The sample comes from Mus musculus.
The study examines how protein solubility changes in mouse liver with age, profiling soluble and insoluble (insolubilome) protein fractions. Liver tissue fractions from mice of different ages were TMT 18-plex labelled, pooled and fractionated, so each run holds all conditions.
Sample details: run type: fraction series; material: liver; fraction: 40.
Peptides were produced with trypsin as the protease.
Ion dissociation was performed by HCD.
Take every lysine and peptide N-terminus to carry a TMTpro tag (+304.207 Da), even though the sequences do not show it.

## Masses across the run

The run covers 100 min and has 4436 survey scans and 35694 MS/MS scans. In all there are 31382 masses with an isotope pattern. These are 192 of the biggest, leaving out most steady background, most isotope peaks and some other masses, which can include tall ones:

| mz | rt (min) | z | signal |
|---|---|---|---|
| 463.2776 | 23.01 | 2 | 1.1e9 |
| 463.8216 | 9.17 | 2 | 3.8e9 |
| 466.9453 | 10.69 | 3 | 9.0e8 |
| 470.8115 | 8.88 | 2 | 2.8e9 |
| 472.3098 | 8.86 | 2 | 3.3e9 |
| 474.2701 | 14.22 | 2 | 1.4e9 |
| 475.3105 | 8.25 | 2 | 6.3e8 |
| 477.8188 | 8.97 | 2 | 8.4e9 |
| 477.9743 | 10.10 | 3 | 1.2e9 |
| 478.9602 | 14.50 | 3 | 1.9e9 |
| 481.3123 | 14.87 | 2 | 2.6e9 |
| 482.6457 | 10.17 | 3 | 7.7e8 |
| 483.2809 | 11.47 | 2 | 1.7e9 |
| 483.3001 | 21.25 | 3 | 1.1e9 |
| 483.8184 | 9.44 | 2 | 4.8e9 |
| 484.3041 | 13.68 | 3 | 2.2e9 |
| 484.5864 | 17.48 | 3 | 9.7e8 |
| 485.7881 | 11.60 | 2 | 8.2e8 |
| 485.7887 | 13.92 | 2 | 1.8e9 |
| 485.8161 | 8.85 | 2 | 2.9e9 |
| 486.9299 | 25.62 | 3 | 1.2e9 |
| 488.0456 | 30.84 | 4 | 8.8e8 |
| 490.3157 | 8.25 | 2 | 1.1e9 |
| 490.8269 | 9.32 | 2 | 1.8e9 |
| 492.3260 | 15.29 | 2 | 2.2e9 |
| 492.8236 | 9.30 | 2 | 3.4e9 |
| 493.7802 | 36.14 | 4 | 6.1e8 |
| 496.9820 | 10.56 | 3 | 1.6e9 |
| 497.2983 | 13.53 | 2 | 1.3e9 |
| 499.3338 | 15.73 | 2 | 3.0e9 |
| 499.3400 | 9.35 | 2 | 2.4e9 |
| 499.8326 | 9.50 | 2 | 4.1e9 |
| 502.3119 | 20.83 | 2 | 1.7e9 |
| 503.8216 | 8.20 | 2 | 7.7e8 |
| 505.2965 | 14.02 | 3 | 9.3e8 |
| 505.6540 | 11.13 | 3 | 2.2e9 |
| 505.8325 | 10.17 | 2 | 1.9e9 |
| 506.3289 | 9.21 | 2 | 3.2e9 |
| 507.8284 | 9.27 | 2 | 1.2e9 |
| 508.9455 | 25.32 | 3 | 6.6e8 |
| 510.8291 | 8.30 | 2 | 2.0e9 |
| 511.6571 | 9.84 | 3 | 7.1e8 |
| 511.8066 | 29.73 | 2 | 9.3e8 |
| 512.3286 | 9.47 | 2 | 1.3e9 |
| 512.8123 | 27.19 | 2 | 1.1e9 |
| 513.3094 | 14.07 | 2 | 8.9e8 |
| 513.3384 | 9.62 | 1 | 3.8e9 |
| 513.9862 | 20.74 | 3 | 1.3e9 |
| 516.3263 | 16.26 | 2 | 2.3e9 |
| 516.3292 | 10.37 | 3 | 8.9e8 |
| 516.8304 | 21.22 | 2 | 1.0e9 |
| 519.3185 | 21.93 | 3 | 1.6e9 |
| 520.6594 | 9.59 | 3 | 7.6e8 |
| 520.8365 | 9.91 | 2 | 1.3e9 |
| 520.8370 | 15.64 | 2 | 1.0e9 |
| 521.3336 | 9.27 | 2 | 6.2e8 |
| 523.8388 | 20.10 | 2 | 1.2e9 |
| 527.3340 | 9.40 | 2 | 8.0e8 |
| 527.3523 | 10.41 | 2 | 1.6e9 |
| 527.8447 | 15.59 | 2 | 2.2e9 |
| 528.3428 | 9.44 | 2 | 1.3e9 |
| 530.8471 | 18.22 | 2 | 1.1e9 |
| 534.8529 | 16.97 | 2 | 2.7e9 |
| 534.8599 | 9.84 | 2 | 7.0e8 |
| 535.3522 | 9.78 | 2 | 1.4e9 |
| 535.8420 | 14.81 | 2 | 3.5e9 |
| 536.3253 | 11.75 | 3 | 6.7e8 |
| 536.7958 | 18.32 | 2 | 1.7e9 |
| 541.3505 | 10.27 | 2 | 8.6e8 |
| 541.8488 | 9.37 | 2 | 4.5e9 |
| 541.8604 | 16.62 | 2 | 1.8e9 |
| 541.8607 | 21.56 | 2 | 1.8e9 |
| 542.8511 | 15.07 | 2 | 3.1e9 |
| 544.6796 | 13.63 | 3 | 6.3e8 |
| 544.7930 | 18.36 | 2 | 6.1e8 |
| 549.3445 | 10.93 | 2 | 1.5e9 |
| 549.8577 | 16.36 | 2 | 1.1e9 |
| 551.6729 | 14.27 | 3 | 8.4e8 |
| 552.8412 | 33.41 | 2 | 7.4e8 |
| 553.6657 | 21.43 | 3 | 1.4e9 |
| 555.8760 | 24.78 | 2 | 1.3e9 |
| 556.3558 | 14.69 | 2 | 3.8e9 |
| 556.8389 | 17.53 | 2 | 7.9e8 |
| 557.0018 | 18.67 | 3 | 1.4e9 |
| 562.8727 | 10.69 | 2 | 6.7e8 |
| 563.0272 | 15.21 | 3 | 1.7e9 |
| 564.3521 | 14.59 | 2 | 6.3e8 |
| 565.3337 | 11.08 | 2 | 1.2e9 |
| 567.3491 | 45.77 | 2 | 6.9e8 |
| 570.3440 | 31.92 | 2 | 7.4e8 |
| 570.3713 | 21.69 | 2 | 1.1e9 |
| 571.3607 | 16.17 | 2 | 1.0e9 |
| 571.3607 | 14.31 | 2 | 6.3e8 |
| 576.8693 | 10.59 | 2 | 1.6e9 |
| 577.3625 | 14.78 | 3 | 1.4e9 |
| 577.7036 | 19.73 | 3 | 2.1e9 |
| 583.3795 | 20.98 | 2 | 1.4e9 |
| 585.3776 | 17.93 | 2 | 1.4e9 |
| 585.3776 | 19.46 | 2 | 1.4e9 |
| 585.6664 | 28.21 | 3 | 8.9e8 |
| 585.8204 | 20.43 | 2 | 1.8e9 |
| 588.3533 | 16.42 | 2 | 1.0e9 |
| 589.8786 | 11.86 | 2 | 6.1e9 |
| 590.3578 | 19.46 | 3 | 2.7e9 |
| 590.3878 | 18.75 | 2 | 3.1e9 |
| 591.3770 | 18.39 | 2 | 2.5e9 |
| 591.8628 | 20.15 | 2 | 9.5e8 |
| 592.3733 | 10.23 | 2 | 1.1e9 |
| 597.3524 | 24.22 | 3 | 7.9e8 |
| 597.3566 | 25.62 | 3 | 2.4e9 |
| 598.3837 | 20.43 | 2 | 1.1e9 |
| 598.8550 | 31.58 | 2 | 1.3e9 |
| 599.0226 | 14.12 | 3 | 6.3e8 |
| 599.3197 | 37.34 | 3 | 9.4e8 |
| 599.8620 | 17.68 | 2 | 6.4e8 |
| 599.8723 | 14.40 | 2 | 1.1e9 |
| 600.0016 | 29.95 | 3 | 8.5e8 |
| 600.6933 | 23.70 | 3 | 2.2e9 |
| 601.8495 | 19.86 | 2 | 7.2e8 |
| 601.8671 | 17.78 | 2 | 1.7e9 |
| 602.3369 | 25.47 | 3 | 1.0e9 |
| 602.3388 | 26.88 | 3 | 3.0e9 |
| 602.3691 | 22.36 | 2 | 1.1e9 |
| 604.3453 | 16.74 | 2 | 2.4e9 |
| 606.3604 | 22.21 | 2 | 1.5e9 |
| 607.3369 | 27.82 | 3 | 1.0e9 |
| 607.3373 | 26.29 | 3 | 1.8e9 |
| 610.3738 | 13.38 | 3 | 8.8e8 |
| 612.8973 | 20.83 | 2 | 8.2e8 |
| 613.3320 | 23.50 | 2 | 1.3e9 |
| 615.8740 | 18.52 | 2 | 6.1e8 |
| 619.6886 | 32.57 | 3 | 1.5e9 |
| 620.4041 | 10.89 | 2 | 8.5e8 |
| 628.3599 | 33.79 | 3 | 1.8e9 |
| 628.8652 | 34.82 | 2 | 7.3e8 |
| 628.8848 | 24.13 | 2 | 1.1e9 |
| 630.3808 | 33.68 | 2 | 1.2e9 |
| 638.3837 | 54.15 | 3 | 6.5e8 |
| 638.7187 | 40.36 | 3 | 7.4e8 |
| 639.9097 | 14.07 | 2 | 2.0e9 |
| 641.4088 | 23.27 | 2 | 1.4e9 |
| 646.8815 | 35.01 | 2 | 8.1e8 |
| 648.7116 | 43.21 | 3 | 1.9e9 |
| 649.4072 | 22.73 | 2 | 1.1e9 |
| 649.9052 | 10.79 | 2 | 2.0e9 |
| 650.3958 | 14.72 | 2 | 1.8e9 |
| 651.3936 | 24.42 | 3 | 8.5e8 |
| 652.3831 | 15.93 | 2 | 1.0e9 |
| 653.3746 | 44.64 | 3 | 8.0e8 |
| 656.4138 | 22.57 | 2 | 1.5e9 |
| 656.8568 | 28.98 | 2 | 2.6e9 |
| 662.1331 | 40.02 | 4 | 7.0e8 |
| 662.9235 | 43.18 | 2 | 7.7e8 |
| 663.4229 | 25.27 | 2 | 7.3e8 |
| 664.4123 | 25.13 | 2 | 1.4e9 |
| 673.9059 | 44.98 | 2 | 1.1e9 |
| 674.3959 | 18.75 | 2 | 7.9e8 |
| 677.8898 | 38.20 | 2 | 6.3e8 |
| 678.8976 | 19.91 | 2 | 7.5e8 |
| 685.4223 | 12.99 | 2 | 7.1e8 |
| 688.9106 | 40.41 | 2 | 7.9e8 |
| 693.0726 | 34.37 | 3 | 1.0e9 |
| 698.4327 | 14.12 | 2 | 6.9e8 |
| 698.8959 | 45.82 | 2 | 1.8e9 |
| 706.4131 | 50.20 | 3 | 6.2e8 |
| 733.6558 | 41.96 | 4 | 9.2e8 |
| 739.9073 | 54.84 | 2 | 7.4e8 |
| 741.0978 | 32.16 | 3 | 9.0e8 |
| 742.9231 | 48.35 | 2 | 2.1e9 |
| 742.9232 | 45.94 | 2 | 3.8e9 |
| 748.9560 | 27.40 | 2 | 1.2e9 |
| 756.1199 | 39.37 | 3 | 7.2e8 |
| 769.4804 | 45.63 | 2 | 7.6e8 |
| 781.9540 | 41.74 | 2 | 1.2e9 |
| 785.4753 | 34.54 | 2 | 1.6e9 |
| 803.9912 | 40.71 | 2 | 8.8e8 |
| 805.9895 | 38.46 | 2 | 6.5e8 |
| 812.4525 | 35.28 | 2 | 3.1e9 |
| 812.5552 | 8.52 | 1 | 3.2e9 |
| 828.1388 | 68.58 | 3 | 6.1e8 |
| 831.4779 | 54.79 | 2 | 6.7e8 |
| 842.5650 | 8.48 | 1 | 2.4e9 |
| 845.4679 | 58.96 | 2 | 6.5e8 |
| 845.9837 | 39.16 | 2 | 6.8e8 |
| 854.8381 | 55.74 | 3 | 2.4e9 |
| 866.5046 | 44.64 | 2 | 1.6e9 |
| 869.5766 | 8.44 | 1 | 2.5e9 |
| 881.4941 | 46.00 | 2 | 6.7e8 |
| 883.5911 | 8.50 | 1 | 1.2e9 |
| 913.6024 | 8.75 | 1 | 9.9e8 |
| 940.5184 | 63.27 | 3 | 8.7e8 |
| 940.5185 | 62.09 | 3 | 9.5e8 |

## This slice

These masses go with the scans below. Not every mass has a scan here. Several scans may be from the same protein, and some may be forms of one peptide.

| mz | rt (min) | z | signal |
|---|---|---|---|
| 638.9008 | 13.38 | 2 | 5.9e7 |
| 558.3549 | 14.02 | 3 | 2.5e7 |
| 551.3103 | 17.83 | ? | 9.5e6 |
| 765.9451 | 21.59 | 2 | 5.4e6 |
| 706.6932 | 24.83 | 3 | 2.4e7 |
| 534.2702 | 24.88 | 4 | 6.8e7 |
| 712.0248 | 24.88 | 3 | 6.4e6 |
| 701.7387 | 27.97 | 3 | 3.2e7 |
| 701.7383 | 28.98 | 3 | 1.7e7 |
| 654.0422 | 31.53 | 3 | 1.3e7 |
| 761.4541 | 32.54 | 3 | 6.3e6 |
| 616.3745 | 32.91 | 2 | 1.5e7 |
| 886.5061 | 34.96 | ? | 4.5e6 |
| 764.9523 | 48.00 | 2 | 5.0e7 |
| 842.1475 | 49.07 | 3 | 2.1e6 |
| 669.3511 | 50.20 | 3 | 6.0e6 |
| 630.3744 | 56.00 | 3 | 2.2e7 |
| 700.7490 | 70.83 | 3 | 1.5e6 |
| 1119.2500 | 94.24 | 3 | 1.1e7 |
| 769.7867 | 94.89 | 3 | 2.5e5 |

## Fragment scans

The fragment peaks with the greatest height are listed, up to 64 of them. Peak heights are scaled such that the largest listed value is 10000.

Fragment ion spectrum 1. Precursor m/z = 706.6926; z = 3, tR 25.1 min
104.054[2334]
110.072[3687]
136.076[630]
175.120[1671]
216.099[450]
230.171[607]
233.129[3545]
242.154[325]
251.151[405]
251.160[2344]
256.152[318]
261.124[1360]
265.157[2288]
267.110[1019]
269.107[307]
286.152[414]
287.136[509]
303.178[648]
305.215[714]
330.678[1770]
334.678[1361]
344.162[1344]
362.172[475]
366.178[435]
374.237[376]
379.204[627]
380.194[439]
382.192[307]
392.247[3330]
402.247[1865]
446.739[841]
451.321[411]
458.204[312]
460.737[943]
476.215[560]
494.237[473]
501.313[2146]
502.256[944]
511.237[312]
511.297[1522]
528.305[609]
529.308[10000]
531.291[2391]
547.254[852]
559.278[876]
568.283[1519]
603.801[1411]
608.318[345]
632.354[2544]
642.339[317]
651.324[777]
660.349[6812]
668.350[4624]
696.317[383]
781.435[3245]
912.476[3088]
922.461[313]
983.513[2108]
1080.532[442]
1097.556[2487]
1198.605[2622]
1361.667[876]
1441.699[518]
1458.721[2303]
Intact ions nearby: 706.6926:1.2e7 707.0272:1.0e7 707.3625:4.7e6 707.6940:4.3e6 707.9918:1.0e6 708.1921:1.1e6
First choice: SHMPYTNAMIHEVQR (prob. 99%)
Fragment annotation:
imm(M): 104.054
imm(H): 110.072
imm(Y): 136.076
y(1): 175.120
int TN: 216.099
int PY-CO: 233.129
int IH: 251.151
b(2)-H2O 2+: 256.152
int PY: 261.124
b(2) 2+: 265.157
int HE: 267.110
int HM: 269.107
y(2)-NH3: 286.152
int TNA: 287.136
y(2): 303.178
whole tag: 305.215
b(3) 2+: 330.678
y(5) 2+: 334.678
int PYT-H2O: 344.162
int PYT: 362.172
int HEV: 366.178
b(4) 2+: 379.204
int IHE: 380.194
int MIH: 382.192
b(1): 392.247
y(3): 402.247
b(5) 2+: 460.737
int PYTN: 476.215
int HEVQ: 494.237
a(2): 501.313
b(6)-H2O 2+: 502.256
int MIHE: 511.237
b(2)-H2O: 511.297
b(2): 529.308
y(4): 531.291
int PYTNA: 547.254
b(7)-H2O 2+: 559.278
b(7) 2+: 568.283
b(8) 2+: 603.801
a(3): 632.354
b(3)-H2O: 642.339
y(5)-NH3: 651.324
b(3): 660.349
y(5): 668.350
y(6): 781.435
y(7): 912.476
y(8): 983.513
y(9)-NH3: 1080.532
y(9): 1097.556
y(10): 1198.605
y(11): 1361.667
y(12)-NH3: 1441.699
y(12): 1458.721

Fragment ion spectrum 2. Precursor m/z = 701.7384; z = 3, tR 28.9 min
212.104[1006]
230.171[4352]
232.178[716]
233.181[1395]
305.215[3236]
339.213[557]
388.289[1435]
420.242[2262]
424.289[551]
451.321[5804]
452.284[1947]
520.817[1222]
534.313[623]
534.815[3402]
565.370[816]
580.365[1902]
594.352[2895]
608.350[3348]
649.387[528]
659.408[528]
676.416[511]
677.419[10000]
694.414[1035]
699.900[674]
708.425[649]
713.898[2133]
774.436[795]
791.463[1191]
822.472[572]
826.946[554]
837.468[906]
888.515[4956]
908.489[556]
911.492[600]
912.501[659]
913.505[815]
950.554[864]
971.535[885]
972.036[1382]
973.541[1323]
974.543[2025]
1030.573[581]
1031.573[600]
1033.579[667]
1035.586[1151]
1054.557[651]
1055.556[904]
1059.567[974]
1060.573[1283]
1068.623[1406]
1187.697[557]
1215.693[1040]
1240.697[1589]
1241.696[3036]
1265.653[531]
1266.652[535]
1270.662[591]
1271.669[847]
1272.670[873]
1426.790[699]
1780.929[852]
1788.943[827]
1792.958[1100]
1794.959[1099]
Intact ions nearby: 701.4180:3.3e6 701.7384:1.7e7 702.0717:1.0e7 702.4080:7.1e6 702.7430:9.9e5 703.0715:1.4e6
First choice: DSKEFPNPEK (prob. 99%)
Fragment annotation:
int PN: 212.104
whole tag: 305.215
y(3) 2+: 339.213
b(1): 420.242
y(1): 451.321
b(4) 2+: 534.815
y(2): 580.365
b(5) 2+: 608.350
int SKE: 649.387
y(3)-H2O: 659.408
y(3): 677.419
b(7) 2+: 713.898
y(4)-NH3: 774.436
y(4): 791.463
b(9) 2+: 826.946
y(5): 888.515
y(6): 1035.586
b(4): 1068.623
a(5): 1187.697
b(5): 1215.693
b(7): 1426.790

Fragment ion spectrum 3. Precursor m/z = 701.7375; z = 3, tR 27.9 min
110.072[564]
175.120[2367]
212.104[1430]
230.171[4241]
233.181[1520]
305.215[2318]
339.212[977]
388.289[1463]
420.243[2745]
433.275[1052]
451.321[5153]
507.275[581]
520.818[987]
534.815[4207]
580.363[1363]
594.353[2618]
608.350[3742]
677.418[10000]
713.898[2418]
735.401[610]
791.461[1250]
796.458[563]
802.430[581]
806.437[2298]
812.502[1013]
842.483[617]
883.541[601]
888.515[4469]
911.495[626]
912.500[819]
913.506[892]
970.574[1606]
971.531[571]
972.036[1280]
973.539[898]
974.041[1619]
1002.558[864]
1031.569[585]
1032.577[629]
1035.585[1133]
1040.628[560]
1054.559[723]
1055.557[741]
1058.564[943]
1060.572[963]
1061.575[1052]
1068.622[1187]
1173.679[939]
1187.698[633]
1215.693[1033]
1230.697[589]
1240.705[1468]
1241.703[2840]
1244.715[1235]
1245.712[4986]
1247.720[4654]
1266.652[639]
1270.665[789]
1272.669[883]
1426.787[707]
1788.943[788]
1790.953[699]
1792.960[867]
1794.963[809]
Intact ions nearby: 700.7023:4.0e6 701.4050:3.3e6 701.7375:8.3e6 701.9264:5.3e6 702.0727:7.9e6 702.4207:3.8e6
Same precursor as scan 2. Recurring here: that scan's b(7) 2+, y(1), y(2), y(3), y(3) 2+, y(4), y(5) and y(6).
First choice: DSKEFPNPEK (prob. 99%)
Fragment annotation:
whole tag: 305.215
y(3) 2+: 339.212
b(1): 420.243
y(1): 451.321
b(2): 507.275
b(4) 2+: 534.815
y(2): 580.363
b(5) 2+: 608.350
y(3): 677.418
b(7) 2+: 713.898
y(4): 791.461
int SKEF: 796.458
y(9) 2+: 842.483
y(5): 888.515
y(6): 1035.585
a(4): 1040.628
b(4): 1068.622
a(5): 1187.698
b(5): 1215.693
b(7): 1426.787

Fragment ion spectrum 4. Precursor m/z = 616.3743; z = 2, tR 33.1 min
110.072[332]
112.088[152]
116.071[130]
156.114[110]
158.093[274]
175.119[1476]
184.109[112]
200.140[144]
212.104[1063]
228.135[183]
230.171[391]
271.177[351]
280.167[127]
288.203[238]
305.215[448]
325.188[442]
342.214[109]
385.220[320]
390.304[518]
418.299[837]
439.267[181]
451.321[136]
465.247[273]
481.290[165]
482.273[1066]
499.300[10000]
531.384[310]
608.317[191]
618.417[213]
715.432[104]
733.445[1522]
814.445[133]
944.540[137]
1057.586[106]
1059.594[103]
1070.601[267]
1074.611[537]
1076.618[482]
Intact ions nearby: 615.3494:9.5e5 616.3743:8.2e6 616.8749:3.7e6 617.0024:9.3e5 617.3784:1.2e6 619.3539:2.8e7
First choice: ILSDPNIR (prob. 99%)
Fragment annotation:
imm(R-NH3): 112.088
y(1)-NH3: 158.093
y(1): 175.119
int PN-CO: 184.109
int NI-CO: 200.140
int PN: 212.104
int NI: 228.135
y(2)-NH3: 271.177
y(2): 288.203
whole tag: 305.215
int PNI: 325.188
y(3)-NH3: 385.220
a(1): 390.304
b(1): 418.299
y(4)-H2O: 481.290
y(4)-NH3: 482.273
y(4): 499.300
b(2): 531.384
b(3): 618.417
b(4)-H2O: 715.432
b(4): 733.445
y(7): 814.445
b(6): 944.540

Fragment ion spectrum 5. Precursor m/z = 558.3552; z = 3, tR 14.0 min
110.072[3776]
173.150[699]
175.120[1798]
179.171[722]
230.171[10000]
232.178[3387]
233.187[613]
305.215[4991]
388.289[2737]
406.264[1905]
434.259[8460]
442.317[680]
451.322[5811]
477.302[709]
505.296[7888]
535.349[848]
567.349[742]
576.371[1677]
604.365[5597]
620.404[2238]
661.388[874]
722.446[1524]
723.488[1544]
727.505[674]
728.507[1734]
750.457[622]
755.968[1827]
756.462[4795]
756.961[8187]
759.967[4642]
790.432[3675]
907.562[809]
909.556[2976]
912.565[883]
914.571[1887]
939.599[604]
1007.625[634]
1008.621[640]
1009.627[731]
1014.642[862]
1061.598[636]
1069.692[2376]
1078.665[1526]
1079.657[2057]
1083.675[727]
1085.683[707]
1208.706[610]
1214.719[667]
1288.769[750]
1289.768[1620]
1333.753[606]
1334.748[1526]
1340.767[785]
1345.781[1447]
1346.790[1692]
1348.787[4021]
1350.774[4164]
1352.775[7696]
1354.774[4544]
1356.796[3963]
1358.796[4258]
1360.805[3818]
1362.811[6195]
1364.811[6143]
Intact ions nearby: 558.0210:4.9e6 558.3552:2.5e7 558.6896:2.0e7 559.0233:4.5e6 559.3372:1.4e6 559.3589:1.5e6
First choice: EAVGEKK (prob. 99%)
Fragment annotation:
whole tag: 305.215
a(1): 406.264
b(1): 434.259
y(2) 2+: 442.317
y(1): 451.322
a(2): 477.302
b(2): 505.296
y(4) 2+: 535.349
a(3): 576.371
b(3): 604.365
y(6) 2+: 620.404
b(4): 661.388
b(5): 790.432
y(4): 1069.692

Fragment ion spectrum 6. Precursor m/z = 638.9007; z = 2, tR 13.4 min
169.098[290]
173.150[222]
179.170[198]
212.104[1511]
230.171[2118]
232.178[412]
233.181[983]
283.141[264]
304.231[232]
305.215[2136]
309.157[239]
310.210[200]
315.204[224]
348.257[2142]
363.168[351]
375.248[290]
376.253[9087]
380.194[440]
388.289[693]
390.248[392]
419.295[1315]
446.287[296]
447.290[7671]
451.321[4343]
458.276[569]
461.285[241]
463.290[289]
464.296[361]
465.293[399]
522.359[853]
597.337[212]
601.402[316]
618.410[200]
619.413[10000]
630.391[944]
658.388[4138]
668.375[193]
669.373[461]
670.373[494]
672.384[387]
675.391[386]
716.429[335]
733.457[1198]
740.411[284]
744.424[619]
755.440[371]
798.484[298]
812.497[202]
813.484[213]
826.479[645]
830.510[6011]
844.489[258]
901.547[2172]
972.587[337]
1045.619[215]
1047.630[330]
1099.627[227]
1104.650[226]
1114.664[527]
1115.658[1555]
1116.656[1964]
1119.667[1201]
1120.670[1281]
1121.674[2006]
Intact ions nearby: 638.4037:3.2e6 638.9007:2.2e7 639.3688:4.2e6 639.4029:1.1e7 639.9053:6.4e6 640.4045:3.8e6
First choice: AAPNPAK (prob. 99%)
Fragment annotation:
int AP: 169.098
int PN: 212.104
int APN: 283.141
whole tag: 305.215
int PNP: 309.157
a(1): 348.257
b(1): 376.253
int APNP: 380.194
a(2): 419.295
b(2): 447.290
y(1): 451.321
y(2): 522.359
y(3)-H2O: 601.402
y(3): 619.413
parent-NH3 2+: 630.391
b(4): 658.388
y(4)-NH3: 716.429
y(4): 733.457
b(5): 755.440
a(6): 798.484
y(5)-NH3: 813.484
b(6): 826.479
y(5): 830.510
y(6): 901.547

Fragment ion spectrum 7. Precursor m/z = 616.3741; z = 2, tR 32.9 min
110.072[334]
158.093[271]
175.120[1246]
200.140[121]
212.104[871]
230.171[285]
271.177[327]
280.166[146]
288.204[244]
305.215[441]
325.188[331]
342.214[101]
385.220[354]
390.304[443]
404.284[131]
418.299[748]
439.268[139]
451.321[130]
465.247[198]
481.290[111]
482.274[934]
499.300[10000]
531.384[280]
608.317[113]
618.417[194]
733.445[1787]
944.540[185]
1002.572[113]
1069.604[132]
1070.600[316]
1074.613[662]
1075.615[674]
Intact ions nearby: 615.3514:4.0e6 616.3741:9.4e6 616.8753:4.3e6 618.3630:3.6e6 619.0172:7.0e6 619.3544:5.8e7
The same precursor as scan 4 and at about the same time. Shared peaks include that scan's b(1), b(2), b(3), b(4), b(6), y(1), y(2) and y(4).
First choice: ILSDPNIR (prob. 99%)
Fragment annotation:
y(1)-NH3: 158.093
y(1): 175.120
int PN: 212.104
y(2)-NH3: 271.177
y(2): 288.204
whole tag: 305.215
int PNI: 325.188
y(3)-NH3: 385.220
a(1): 390.304
b(1): 418.299
y(4)-H2O: 481.290
y(4)-NH3: 482.274
y(4): 499.300
b(2): 531.384
b(3): 618.417
b(4): 733.445
b(6): 944.540

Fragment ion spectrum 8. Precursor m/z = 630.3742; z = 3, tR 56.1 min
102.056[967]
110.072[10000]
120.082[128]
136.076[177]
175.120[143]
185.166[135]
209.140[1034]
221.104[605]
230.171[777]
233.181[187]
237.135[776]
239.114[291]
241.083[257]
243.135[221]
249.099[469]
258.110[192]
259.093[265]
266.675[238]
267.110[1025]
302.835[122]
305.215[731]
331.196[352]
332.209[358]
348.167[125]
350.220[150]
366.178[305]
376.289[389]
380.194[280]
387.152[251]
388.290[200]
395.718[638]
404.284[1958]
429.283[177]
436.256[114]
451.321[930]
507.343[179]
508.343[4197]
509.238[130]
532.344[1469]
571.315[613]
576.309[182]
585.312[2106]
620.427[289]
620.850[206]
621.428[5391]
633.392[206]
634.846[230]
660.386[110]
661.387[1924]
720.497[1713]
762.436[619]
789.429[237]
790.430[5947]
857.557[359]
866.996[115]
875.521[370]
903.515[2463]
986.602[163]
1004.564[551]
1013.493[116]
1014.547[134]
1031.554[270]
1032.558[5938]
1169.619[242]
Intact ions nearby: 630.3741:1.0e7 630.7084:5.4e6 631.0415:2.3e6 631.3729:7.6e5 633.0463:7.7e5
First choice: VQEEIEHVIGK (prob. 99%)
Fragment annotation:
imm(E): 102.056
imm(H): 110.072
int HV-CO: 209.140
int HV: 237.135
int EH-CO: 239.114
int EE-H2O: 241.083
int EI: 243.135
int EH-H2O: 249.099
int QE: 258.110
int EE: 259.093
int EH: 267.110
whole tag: 305.215
int EHV-H2O: 348.167
int HVI: 350.220
int EHV: 366.178
a(1): 376.289
int IEH: 380.194
int QEE: 387.152
b(1): 404.284
y(5) 2+: 429.283
y(1): 451.321
y(2): 508.343
int EIEH: 509.238
b(2): 532.344
b(7)-H2O 2+: 576.309
b(7) 2+: 585.312
y(3): 621.428
a(3): 633.392
b(8) 2+: 634.846
b(3): 661.387
y(4): 720.497
a(4): 762.436
b(4): 790.430
y(5): 857.557
a(5): 875.521
b(5): 903.515
y(6): 986.602
a(6): 1004.564
b(6)-H2O: 1014.547
b(6): 1032.558
b(7): 1169.619

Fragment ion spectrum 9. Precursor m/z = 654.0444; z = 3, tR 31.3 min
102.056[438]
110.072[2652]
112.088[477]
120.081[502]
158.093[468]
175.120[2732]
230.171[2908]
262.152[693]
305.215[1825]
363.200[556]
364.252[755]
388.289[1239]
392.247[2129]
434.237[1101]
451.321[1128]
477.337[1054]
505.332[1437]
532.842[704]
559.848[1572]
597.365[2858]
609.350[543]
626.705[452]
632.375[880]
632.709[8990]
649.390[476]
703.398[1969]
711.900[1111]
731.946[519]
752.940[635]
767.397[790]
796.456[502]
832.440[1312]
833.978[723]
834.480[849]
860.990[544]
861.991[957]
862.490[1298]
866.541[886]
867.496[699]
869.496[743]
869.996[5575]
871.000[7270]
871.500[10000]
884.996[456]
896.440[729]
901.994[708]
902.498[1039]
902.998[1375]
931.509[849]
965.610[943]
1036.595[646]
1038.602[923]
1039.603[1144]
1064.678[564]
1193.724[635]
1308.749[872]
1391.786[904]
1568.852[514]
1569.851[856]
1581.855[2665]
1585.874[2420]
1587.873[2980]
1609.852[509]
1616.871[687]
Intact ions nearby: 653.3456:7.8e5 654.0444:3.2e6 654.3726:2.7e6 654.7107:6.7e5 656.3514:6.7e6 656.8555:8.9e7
First choice: SLM(ox)DEVVKATSR (prob. 99%)
Fragment annotation:
imm(E): 102.056
imm(R-NH3): 112.088
y(1)-NH3: 158.093
y(1): 175.120
y(2): 262.152
whole tag: 305.215
y(3): 363.200
a(1): 364.252
b(1): 392.247
y(4): 434.237
a(2): 477.337
b(2): 505.332
y(7) 2+: 532.842
y(8) 2+: 597.365
parent-CH4SO 3+: 632.709
b(4)-CH4SO: 703.398
b(4): 767.397
b(5)-CH4SO: 832.440
y(5): 866.541
b(11)-NH3 2+: 884.996
b(5): 896.440
b(6)-CH4SO: 931.509
y(6): 965.610
y(7): 1064.678
y(8): 1193.724
y(9): 1308.749
y(10)-CH4SO: 1391.786

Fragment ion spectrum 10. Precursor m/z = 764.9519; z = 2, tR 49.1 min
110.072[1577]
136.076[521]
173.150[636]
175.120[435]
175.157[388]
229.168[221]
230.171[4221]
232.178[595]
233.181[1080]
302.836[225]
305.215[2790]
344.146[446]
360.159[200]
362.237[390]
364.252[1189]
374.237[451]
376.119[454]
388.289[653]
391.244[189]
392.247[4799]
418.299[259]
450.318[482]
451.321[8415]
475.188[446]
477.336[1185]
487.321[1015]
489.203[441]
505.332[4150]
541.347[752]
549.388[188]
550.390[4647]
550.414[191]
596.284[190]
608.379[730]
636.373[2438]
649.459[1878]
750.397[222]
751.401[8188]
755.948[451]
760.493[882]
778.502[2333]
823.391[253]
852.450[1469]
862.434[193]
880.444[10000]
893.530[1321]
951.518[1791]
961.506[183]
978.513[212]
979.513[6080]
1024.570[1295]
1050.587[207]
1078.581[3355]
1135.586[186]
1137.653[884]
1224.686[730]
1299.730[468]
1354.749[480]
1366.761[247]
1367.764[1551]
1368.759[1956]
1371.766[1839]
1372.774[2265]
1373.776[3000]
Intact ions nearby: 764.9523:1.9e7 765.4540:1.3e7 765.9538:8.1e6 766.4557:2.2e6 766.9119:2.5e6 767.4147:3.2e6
First choice: SLMDEVVK (prob. 99%)
Fragment annotation:
whole tag: 305.215
int DEV: 344.146
int LMD: 360.159
a(1): 364.252
int MDE: 376.119
b(1): 392.247
y(1): 451.321
int MDEV: 475.188
a(2): 477.336
b(2)-H2O: 487.321
int LMDE: 489.203
b(2): 505.332
y(2): 550.390
a(3): 608.379
b(3): 636.373
y(3): 649.459
b(4): 751.401
parent-H2O 2+: 755.948
y(4)-H2O: 760.493
y(4): 778.502
a(5): 852.450
b(5)-H2O: 862.434
b(5): 880.444
y(5): 893.530
a(6): 951.518
b(6)-H2O: 961.506
b(6): 979.513
y(6): 1024.570
a(7): 1050.587
b(7): 1078.581
y(7): 1137.653

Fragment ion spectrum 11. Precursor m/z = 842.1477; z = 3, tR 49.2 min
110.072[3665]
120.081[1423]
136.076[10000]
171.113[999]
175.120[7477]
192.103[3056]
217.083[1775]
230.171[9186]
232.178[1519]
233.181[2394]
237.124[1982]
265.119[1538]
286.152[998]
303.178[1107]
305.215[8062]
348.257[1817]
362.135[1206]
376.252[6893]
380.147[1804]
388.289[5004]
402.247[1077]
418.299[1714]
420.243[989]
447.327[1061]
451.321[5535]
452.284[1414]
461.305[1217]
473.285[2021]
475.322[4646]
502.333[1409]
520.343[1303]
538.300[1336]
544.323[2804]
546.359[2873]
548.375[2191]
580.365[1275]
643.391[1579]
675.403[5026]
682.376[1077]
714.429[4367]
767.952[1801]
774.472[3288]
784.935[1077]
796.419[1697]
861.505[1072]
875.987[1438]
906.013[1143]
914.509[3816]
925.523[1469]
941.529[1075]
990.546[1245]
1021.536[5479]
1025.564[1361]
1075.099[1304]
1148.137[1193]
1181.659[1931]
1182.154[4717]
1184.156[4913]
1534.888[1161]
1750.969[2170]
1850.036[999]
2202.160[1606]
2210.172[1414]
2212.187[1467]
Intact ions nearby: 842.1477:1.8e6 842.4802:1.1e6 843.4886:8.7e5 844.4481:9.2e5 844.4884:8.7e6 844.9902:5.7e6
First choice: AVAEVSESTKAEAVAAVQR (prob. 99%)
Fragment annotation:
int VA: 171.113
y(1): 175.120
int SE: 217.083
y(2)-NH3: 286.152
y(2): 303.178
whole tag: 305.215
a(1): 348.257
b(1): 376.252
y(3): 402.247
a(2): 447.327
y(4): 473.285
b(2): 475.322
y(5): 544.323
b(3): 546.359
y(6): 643.391
b(4): 675.403
y(7): 714.429
y(12) 2+: 767.952
b(5): 774.472
b(6): 861.505
y(14) 2+: 875.987
b(12) 2+: 906.013
y(9): 914.509
y(15) 2+: 925.523
b(13) 2+: 941.529
b(7): 990.546
y(17) 2+: 1025.564
y(18) 2+: 1075.099
y(12): 1534.888
y(14): 1750.969
y(15): 1850.036

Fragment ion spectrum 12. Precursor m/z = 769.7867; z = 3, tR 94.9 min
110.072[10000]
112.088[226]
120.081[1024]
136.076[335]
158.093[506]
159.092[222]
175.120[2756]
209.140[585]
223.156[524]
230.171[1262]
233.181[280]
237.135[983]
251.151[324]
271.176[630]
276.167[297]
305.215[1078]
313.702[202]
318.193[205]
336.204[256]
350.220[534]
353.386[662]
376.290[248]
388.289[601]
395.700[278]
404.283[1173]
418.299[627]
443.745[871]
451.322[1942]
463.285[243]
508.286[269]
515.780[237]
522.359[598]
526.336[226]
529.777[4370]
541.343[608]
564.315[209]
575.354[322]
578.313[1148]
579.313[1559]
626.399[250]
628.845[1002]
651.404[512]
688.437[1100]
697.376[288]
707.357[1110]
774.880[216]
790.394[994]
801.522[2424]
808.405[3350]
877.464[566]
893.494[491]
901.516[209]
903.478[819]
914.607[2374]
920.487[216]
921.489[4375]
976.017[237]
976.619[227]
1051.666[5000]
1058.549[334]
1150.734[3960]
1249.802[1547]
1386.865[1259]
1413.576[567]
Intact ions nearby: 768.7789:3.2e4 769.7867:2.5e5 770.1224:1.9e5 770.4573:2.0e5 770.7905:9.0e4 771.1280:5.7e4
First choice: SADETIHVVHLILSSLLR (prob. 99%)
Fragment annotation:
imm(H): 110.072
imm(R-NH3): 112.088
y(1)-NH3: 158.093
y(1): 175.120
int HV-CO: 209.140
int IH-CO: 223.156
int HV: 237.135
int IH: 251.151
y(2)-NH3: 271.176
whole tag: 305.215
int HVV: 336.204
int IHV: 350.220
b(2): 463.285
y(9) 2+: 526.336
b(7) 2+: 529.777
y(5): 575.354
b(3): 578.313
b(8) 2+: 579.313
b(9) 2+: 628.845
y(6): 688.437
b(10) 2+: 697.376
b(4): 707.357
b(5)-H2O: 790.394
y(7): 801.522
b(5): 808.405
a(6): 893.494
b(14)-H2O 2+: 901.516
b(6)-H2O: 903.478
y(8): 914.607
b(6): 921.489
y(9): 1051.666
b(7): 1058.549
y(10): 1150.734
y(11): 1249.802
y(12): 1386.865

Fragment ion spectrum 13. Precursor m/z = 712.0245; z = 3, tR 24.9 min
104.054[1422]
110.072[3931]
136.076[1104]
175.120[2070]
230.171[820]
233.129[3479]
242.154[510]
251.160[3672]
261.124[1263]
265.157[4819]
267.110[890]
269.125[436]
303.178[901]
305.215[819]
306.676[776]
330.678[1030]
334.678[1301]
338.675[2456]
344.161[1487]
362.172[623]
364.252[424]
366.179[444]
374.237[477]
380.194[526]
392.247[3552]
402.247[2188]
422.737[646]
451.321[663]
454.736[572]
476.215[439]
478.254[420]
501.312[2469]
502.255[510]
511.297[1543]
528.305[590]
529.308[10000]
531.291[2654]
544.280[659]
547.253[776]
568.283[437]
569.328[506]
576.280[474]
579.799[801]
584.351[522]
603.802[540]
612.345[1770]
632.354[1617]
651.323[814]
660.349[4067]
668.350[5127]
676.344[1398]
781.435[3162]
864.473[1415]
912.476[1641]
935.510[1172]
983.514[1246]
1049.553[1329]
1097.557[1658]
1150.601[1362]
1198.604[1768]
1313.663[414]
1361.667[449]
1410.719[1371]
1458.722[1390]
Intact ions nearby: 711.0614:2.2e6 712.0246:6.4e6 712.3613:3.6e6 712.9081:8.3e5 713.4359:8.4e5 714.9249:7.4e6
Against scan 1, this peptide measures about 16.00 Da heavier. The peaks in common include scan 1's y(5) 2+, y(6), y(7), y(8), y(9), y(10), y(11) and y(12). Shifted by that mass, divided by the ion's charge: that scan's b(3) to 676.344, b(3) 2+ to 338.675, b(7) 2+ to 576.280.
First choice: SHM(ox)PYTNAMIHEVQR (prob. 99%)
Fragment annotation:
imm(M): 104.054
imm(H): 110.072
imm(Y): 136.076
y(1): 175.120
int PY-CO: 233.129
int PY: 261.124
b(2) 2+: 265.157
int HE: 267.110
y(2): 303.178
whole tag: 305.215
y(5) 2+: 334.678
b(3) 2+: 338.675
int PYT-H2O: 344.161
int PYT: 362.172
a(1): 364.252
int HEV: 366.179
int IHE: 380.194
b(1): 392.247
y(3): 402.247
int PYTN: 476.215
a(2): 501.312
b(2)-H2O: 511.297
b(2): 529.308
y(4): 531.291
int PYTNA: 547.253
b(7) 2+: 576.280
b(3)-CH4SO: 612.345
y(5)-NH3: 651.323
y(5): 668.350
b(3): 676.344
y(6): 781.435
y(7): 912.476
y(8): 983.514
y(9): 1097.557
y(10): 1198.604
y(11): 1361.667
y(12): 1458.722

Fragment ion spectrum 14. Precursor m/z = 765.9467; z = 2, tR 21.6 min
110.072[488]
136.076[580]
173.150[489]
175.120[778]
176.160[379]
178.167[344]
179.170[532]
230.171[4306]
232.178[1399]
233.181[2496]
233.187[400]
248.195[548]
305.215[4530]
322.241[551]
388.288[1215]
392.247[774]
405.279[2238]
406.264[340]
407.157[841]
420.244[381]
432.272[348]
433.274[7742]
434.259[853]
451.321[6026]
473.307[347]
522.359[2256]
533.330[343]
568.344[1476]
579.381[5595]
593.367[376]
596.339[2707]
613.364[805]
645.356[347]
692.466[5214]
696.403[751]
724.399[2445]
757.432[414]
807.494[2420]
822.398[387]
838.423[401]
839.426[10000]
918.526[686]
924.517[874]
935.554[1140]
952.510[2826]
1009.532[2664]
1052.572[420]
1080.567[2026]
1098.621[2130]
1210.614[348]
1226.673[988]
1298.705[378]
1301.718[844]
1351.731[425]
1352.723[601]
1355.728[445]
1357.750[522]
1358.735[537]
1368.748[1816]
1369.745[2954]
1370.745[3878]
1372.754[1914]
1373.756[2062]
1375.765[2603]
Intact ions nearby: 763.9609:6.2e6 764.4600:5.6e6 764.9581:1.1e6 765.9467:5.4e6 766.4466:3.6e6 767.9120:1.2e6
First choice: QYQDLGAK (prob. 99%)
Fragment annotation:
imm(Y): 136.076
whole tag: 305.215
a(1): 405.279
int YQD: 407.157
b(1): 433.274
y(1): 451.321
y(2): 522.359
a(2): 568.344
y(3): 579.381
b(2): 596.339
y(4): 692.466
a(3): 696.403
b(3): 724.399
parent-NH3 2+: 757.432
y(5): 807.494
b(4)-NH3: 822.398
b(4): 839.426
y(6)-NH3: 918.526
a(5): 924.517
y(6): 935.554
b(5): 952.510
b(6): 1009.532
a(7): 1052.572
b(7): 1080.567
y(7): 1098.621

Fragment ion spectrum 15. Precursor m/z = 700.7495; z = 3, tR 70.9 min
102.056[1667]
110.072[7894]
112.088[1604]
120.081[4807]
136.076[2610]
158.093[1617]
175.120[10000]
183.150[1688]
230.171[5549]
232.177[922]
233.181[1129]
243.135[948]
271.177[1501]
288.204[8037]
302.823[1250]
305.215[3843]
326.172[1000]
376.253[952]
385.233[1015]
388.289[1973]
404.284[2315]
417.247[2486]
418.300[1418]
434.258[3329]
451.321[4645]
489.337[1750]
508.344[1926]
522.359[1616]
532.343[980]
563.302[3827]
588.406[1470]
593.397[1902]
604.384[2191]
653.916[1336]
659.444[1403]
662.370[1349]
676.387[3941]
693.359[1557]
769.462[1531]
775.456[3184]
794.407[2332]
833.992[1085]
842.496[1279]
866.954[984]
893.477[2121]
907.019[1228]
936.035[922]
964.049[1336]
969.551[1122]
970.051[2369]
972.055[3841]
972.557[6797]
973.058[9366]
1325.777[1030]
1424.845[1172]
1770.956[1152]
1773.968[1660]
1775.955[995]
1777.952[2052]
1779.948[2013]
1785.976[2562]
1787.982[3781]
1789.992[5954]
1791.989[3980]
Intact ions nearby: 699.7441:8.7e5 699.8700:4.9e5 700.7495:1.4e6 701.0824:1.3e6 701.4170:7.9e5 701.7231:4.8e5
First choice: EEIVKVTFEELR (prob. 99%)
Fragment annotation:
imm(E): 102.056
imm(R-NH3): 112.088
imm(F): 120.081
y(1)-NH3: 158.093
y(1): 175.120
y(2)-NH3: 271.177
y(2): 288.204
whole tag: 305.215
y(3): 417.247
b(1): 434.258
b(2): 563.302
b(5) 2+: 604.384
b(6) 2+: 653.916
b(3): 676.387
y(5): 693.359
y(10) 2+: 769.462
b(4): 775.456
y(6): 794.407
y(11) 2+: 833.992
b(9) 2+: 842.496
y(7): 893.477
b(10) 2+: 907.019
y(8): 1325.777
y(9): 1424.845

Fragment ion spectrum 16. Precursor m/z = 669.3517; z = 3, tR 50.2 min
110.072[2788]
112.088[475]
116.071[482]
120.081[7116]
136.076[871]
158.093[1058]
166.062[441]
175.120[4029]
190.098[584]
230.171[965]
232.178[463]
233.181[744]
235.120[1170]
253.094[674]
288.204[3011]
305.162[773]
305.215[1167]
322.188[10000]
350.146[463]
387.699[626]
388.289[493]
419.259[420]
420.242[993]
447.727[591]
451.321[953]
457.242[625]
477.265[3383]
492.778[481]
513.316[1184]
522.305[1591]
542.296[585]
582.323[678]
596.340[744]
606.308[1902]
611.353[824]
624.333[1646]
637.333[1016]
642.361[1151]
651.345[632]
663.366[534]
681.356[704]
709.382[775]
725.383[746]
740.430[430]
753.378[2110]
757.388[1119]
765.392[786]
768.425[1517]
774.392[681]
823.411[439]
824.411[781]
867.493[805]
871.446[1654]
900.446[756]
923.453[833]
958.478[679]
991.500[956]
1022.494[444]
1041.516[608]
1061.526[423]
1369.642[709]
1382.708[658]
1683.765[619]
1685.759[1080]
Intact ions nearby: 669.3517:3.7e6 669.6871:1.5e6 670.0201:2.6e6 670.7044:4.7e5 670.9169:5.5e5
First choice: GDFPWDDKDFR (prob. 99%)
Fragment annotation:
imm(R-NH3): 112.088
imm(F): 120.081
y(1)-NH3: 158.093
y(1): 175.120
y(2)-NH3: 305.162
whole tag: 305.215
y(2): 322.188
b(2): 477.265
y(5) 2+: 492.778
a(3): 596.340
b(3): 624.333
int DDK: 663.366
y(9) 2+: 765.392
b(6): 1022.494
int PWDDKD: 1061.526
y(8): 1382.708

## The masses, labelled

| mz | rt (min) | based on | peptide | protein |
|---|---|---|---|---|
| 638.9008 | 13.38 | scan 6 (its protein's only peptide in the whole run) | AAPNPAK | Stau1 (rests on one peptide) |
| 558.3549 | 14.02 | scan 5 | EAVGEKK | Afg3l2 |
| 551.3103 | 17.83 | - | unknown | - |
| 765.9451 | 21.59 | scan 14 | QYQDLGAK | Afg3l2 (or a close relative) |
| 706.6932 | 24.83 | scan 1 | SHMPYTNAMIHEVQR | Cyp2c54 |
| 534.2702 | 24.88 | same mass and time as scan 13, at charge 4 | SHM(ox)PYTNAMIHEVQR | Cyp2c54 |
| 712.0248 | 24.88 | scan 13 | SHM(ox)PYTNAMIHEVQR | Cyp2c54 |
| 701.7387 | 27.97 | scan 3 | DSKEFPNPEK | Cyp2c54 (or a close relative) |
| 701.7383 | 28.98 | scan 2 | DSKEFPNPEK | Cyp2c54 (or a close relative) |
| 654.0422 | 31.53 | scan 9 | SLM(ox)DEVVKATSR | Pgk1 |
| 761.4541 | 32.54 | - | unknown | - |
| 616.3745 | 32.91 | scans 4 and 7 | ILSDPNIR | Rnf213 |
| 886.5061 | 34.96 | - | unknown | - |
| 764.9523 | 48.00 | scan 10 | SLMDEVVK | Pgk1 |
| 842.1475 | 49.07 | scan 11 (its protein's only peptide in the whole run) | AVAEVSESTKAEAVAAVQR | Rabep2 (rests on one peptide) |
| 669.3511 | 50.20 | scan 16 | GDFPWDDKDFR | Afg3l2 |
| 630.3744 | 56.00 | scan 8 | VQEEIEHVIGK | Cyp2c54 (or a close relative) |
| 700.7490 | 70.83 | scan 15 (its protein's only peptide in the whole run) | EEIVKVTFEELR | Aacs (rests on one peptide) |
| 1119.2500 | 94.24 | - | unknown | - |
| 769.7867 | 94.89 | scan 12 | SADETIHVVHLILSSLLR | Rnf213 |

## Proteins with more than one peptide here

- Scans 1, 2, 3, 8 and 13: 3 peptides of Cytochrome P450 2C54 (Cyp2c54, Q6XVG2). These scans cover residues 323-333, 343-357 and 397-406 of its 490 residues. 2 of the peptides could also come from a close relative.
- Scans 4, 7 and 12: 2 peptides of E3 ubiquitin-protein ligase RNF213 (Rnf213, E9Q555). These scans cover residues 4355-4362 and 4581-4598 of its 5148 residues.
- Scans 5, 14 and 16: 3 peptides of Mitochondrial inner membrane m-AAA protease component AFG3L2 (Afg3l2, Q8JZQ2). These scans cover residues 91-97, 133-143 and 331-338 of its 802 residues. 1 of the peptides could also come from a close relative.
- Scans 9 and 10: 2 peptides of Phosphoglycerate kinase 1 (Pgk1, P09411). These scans cover residues 354-365 of its 417 residues.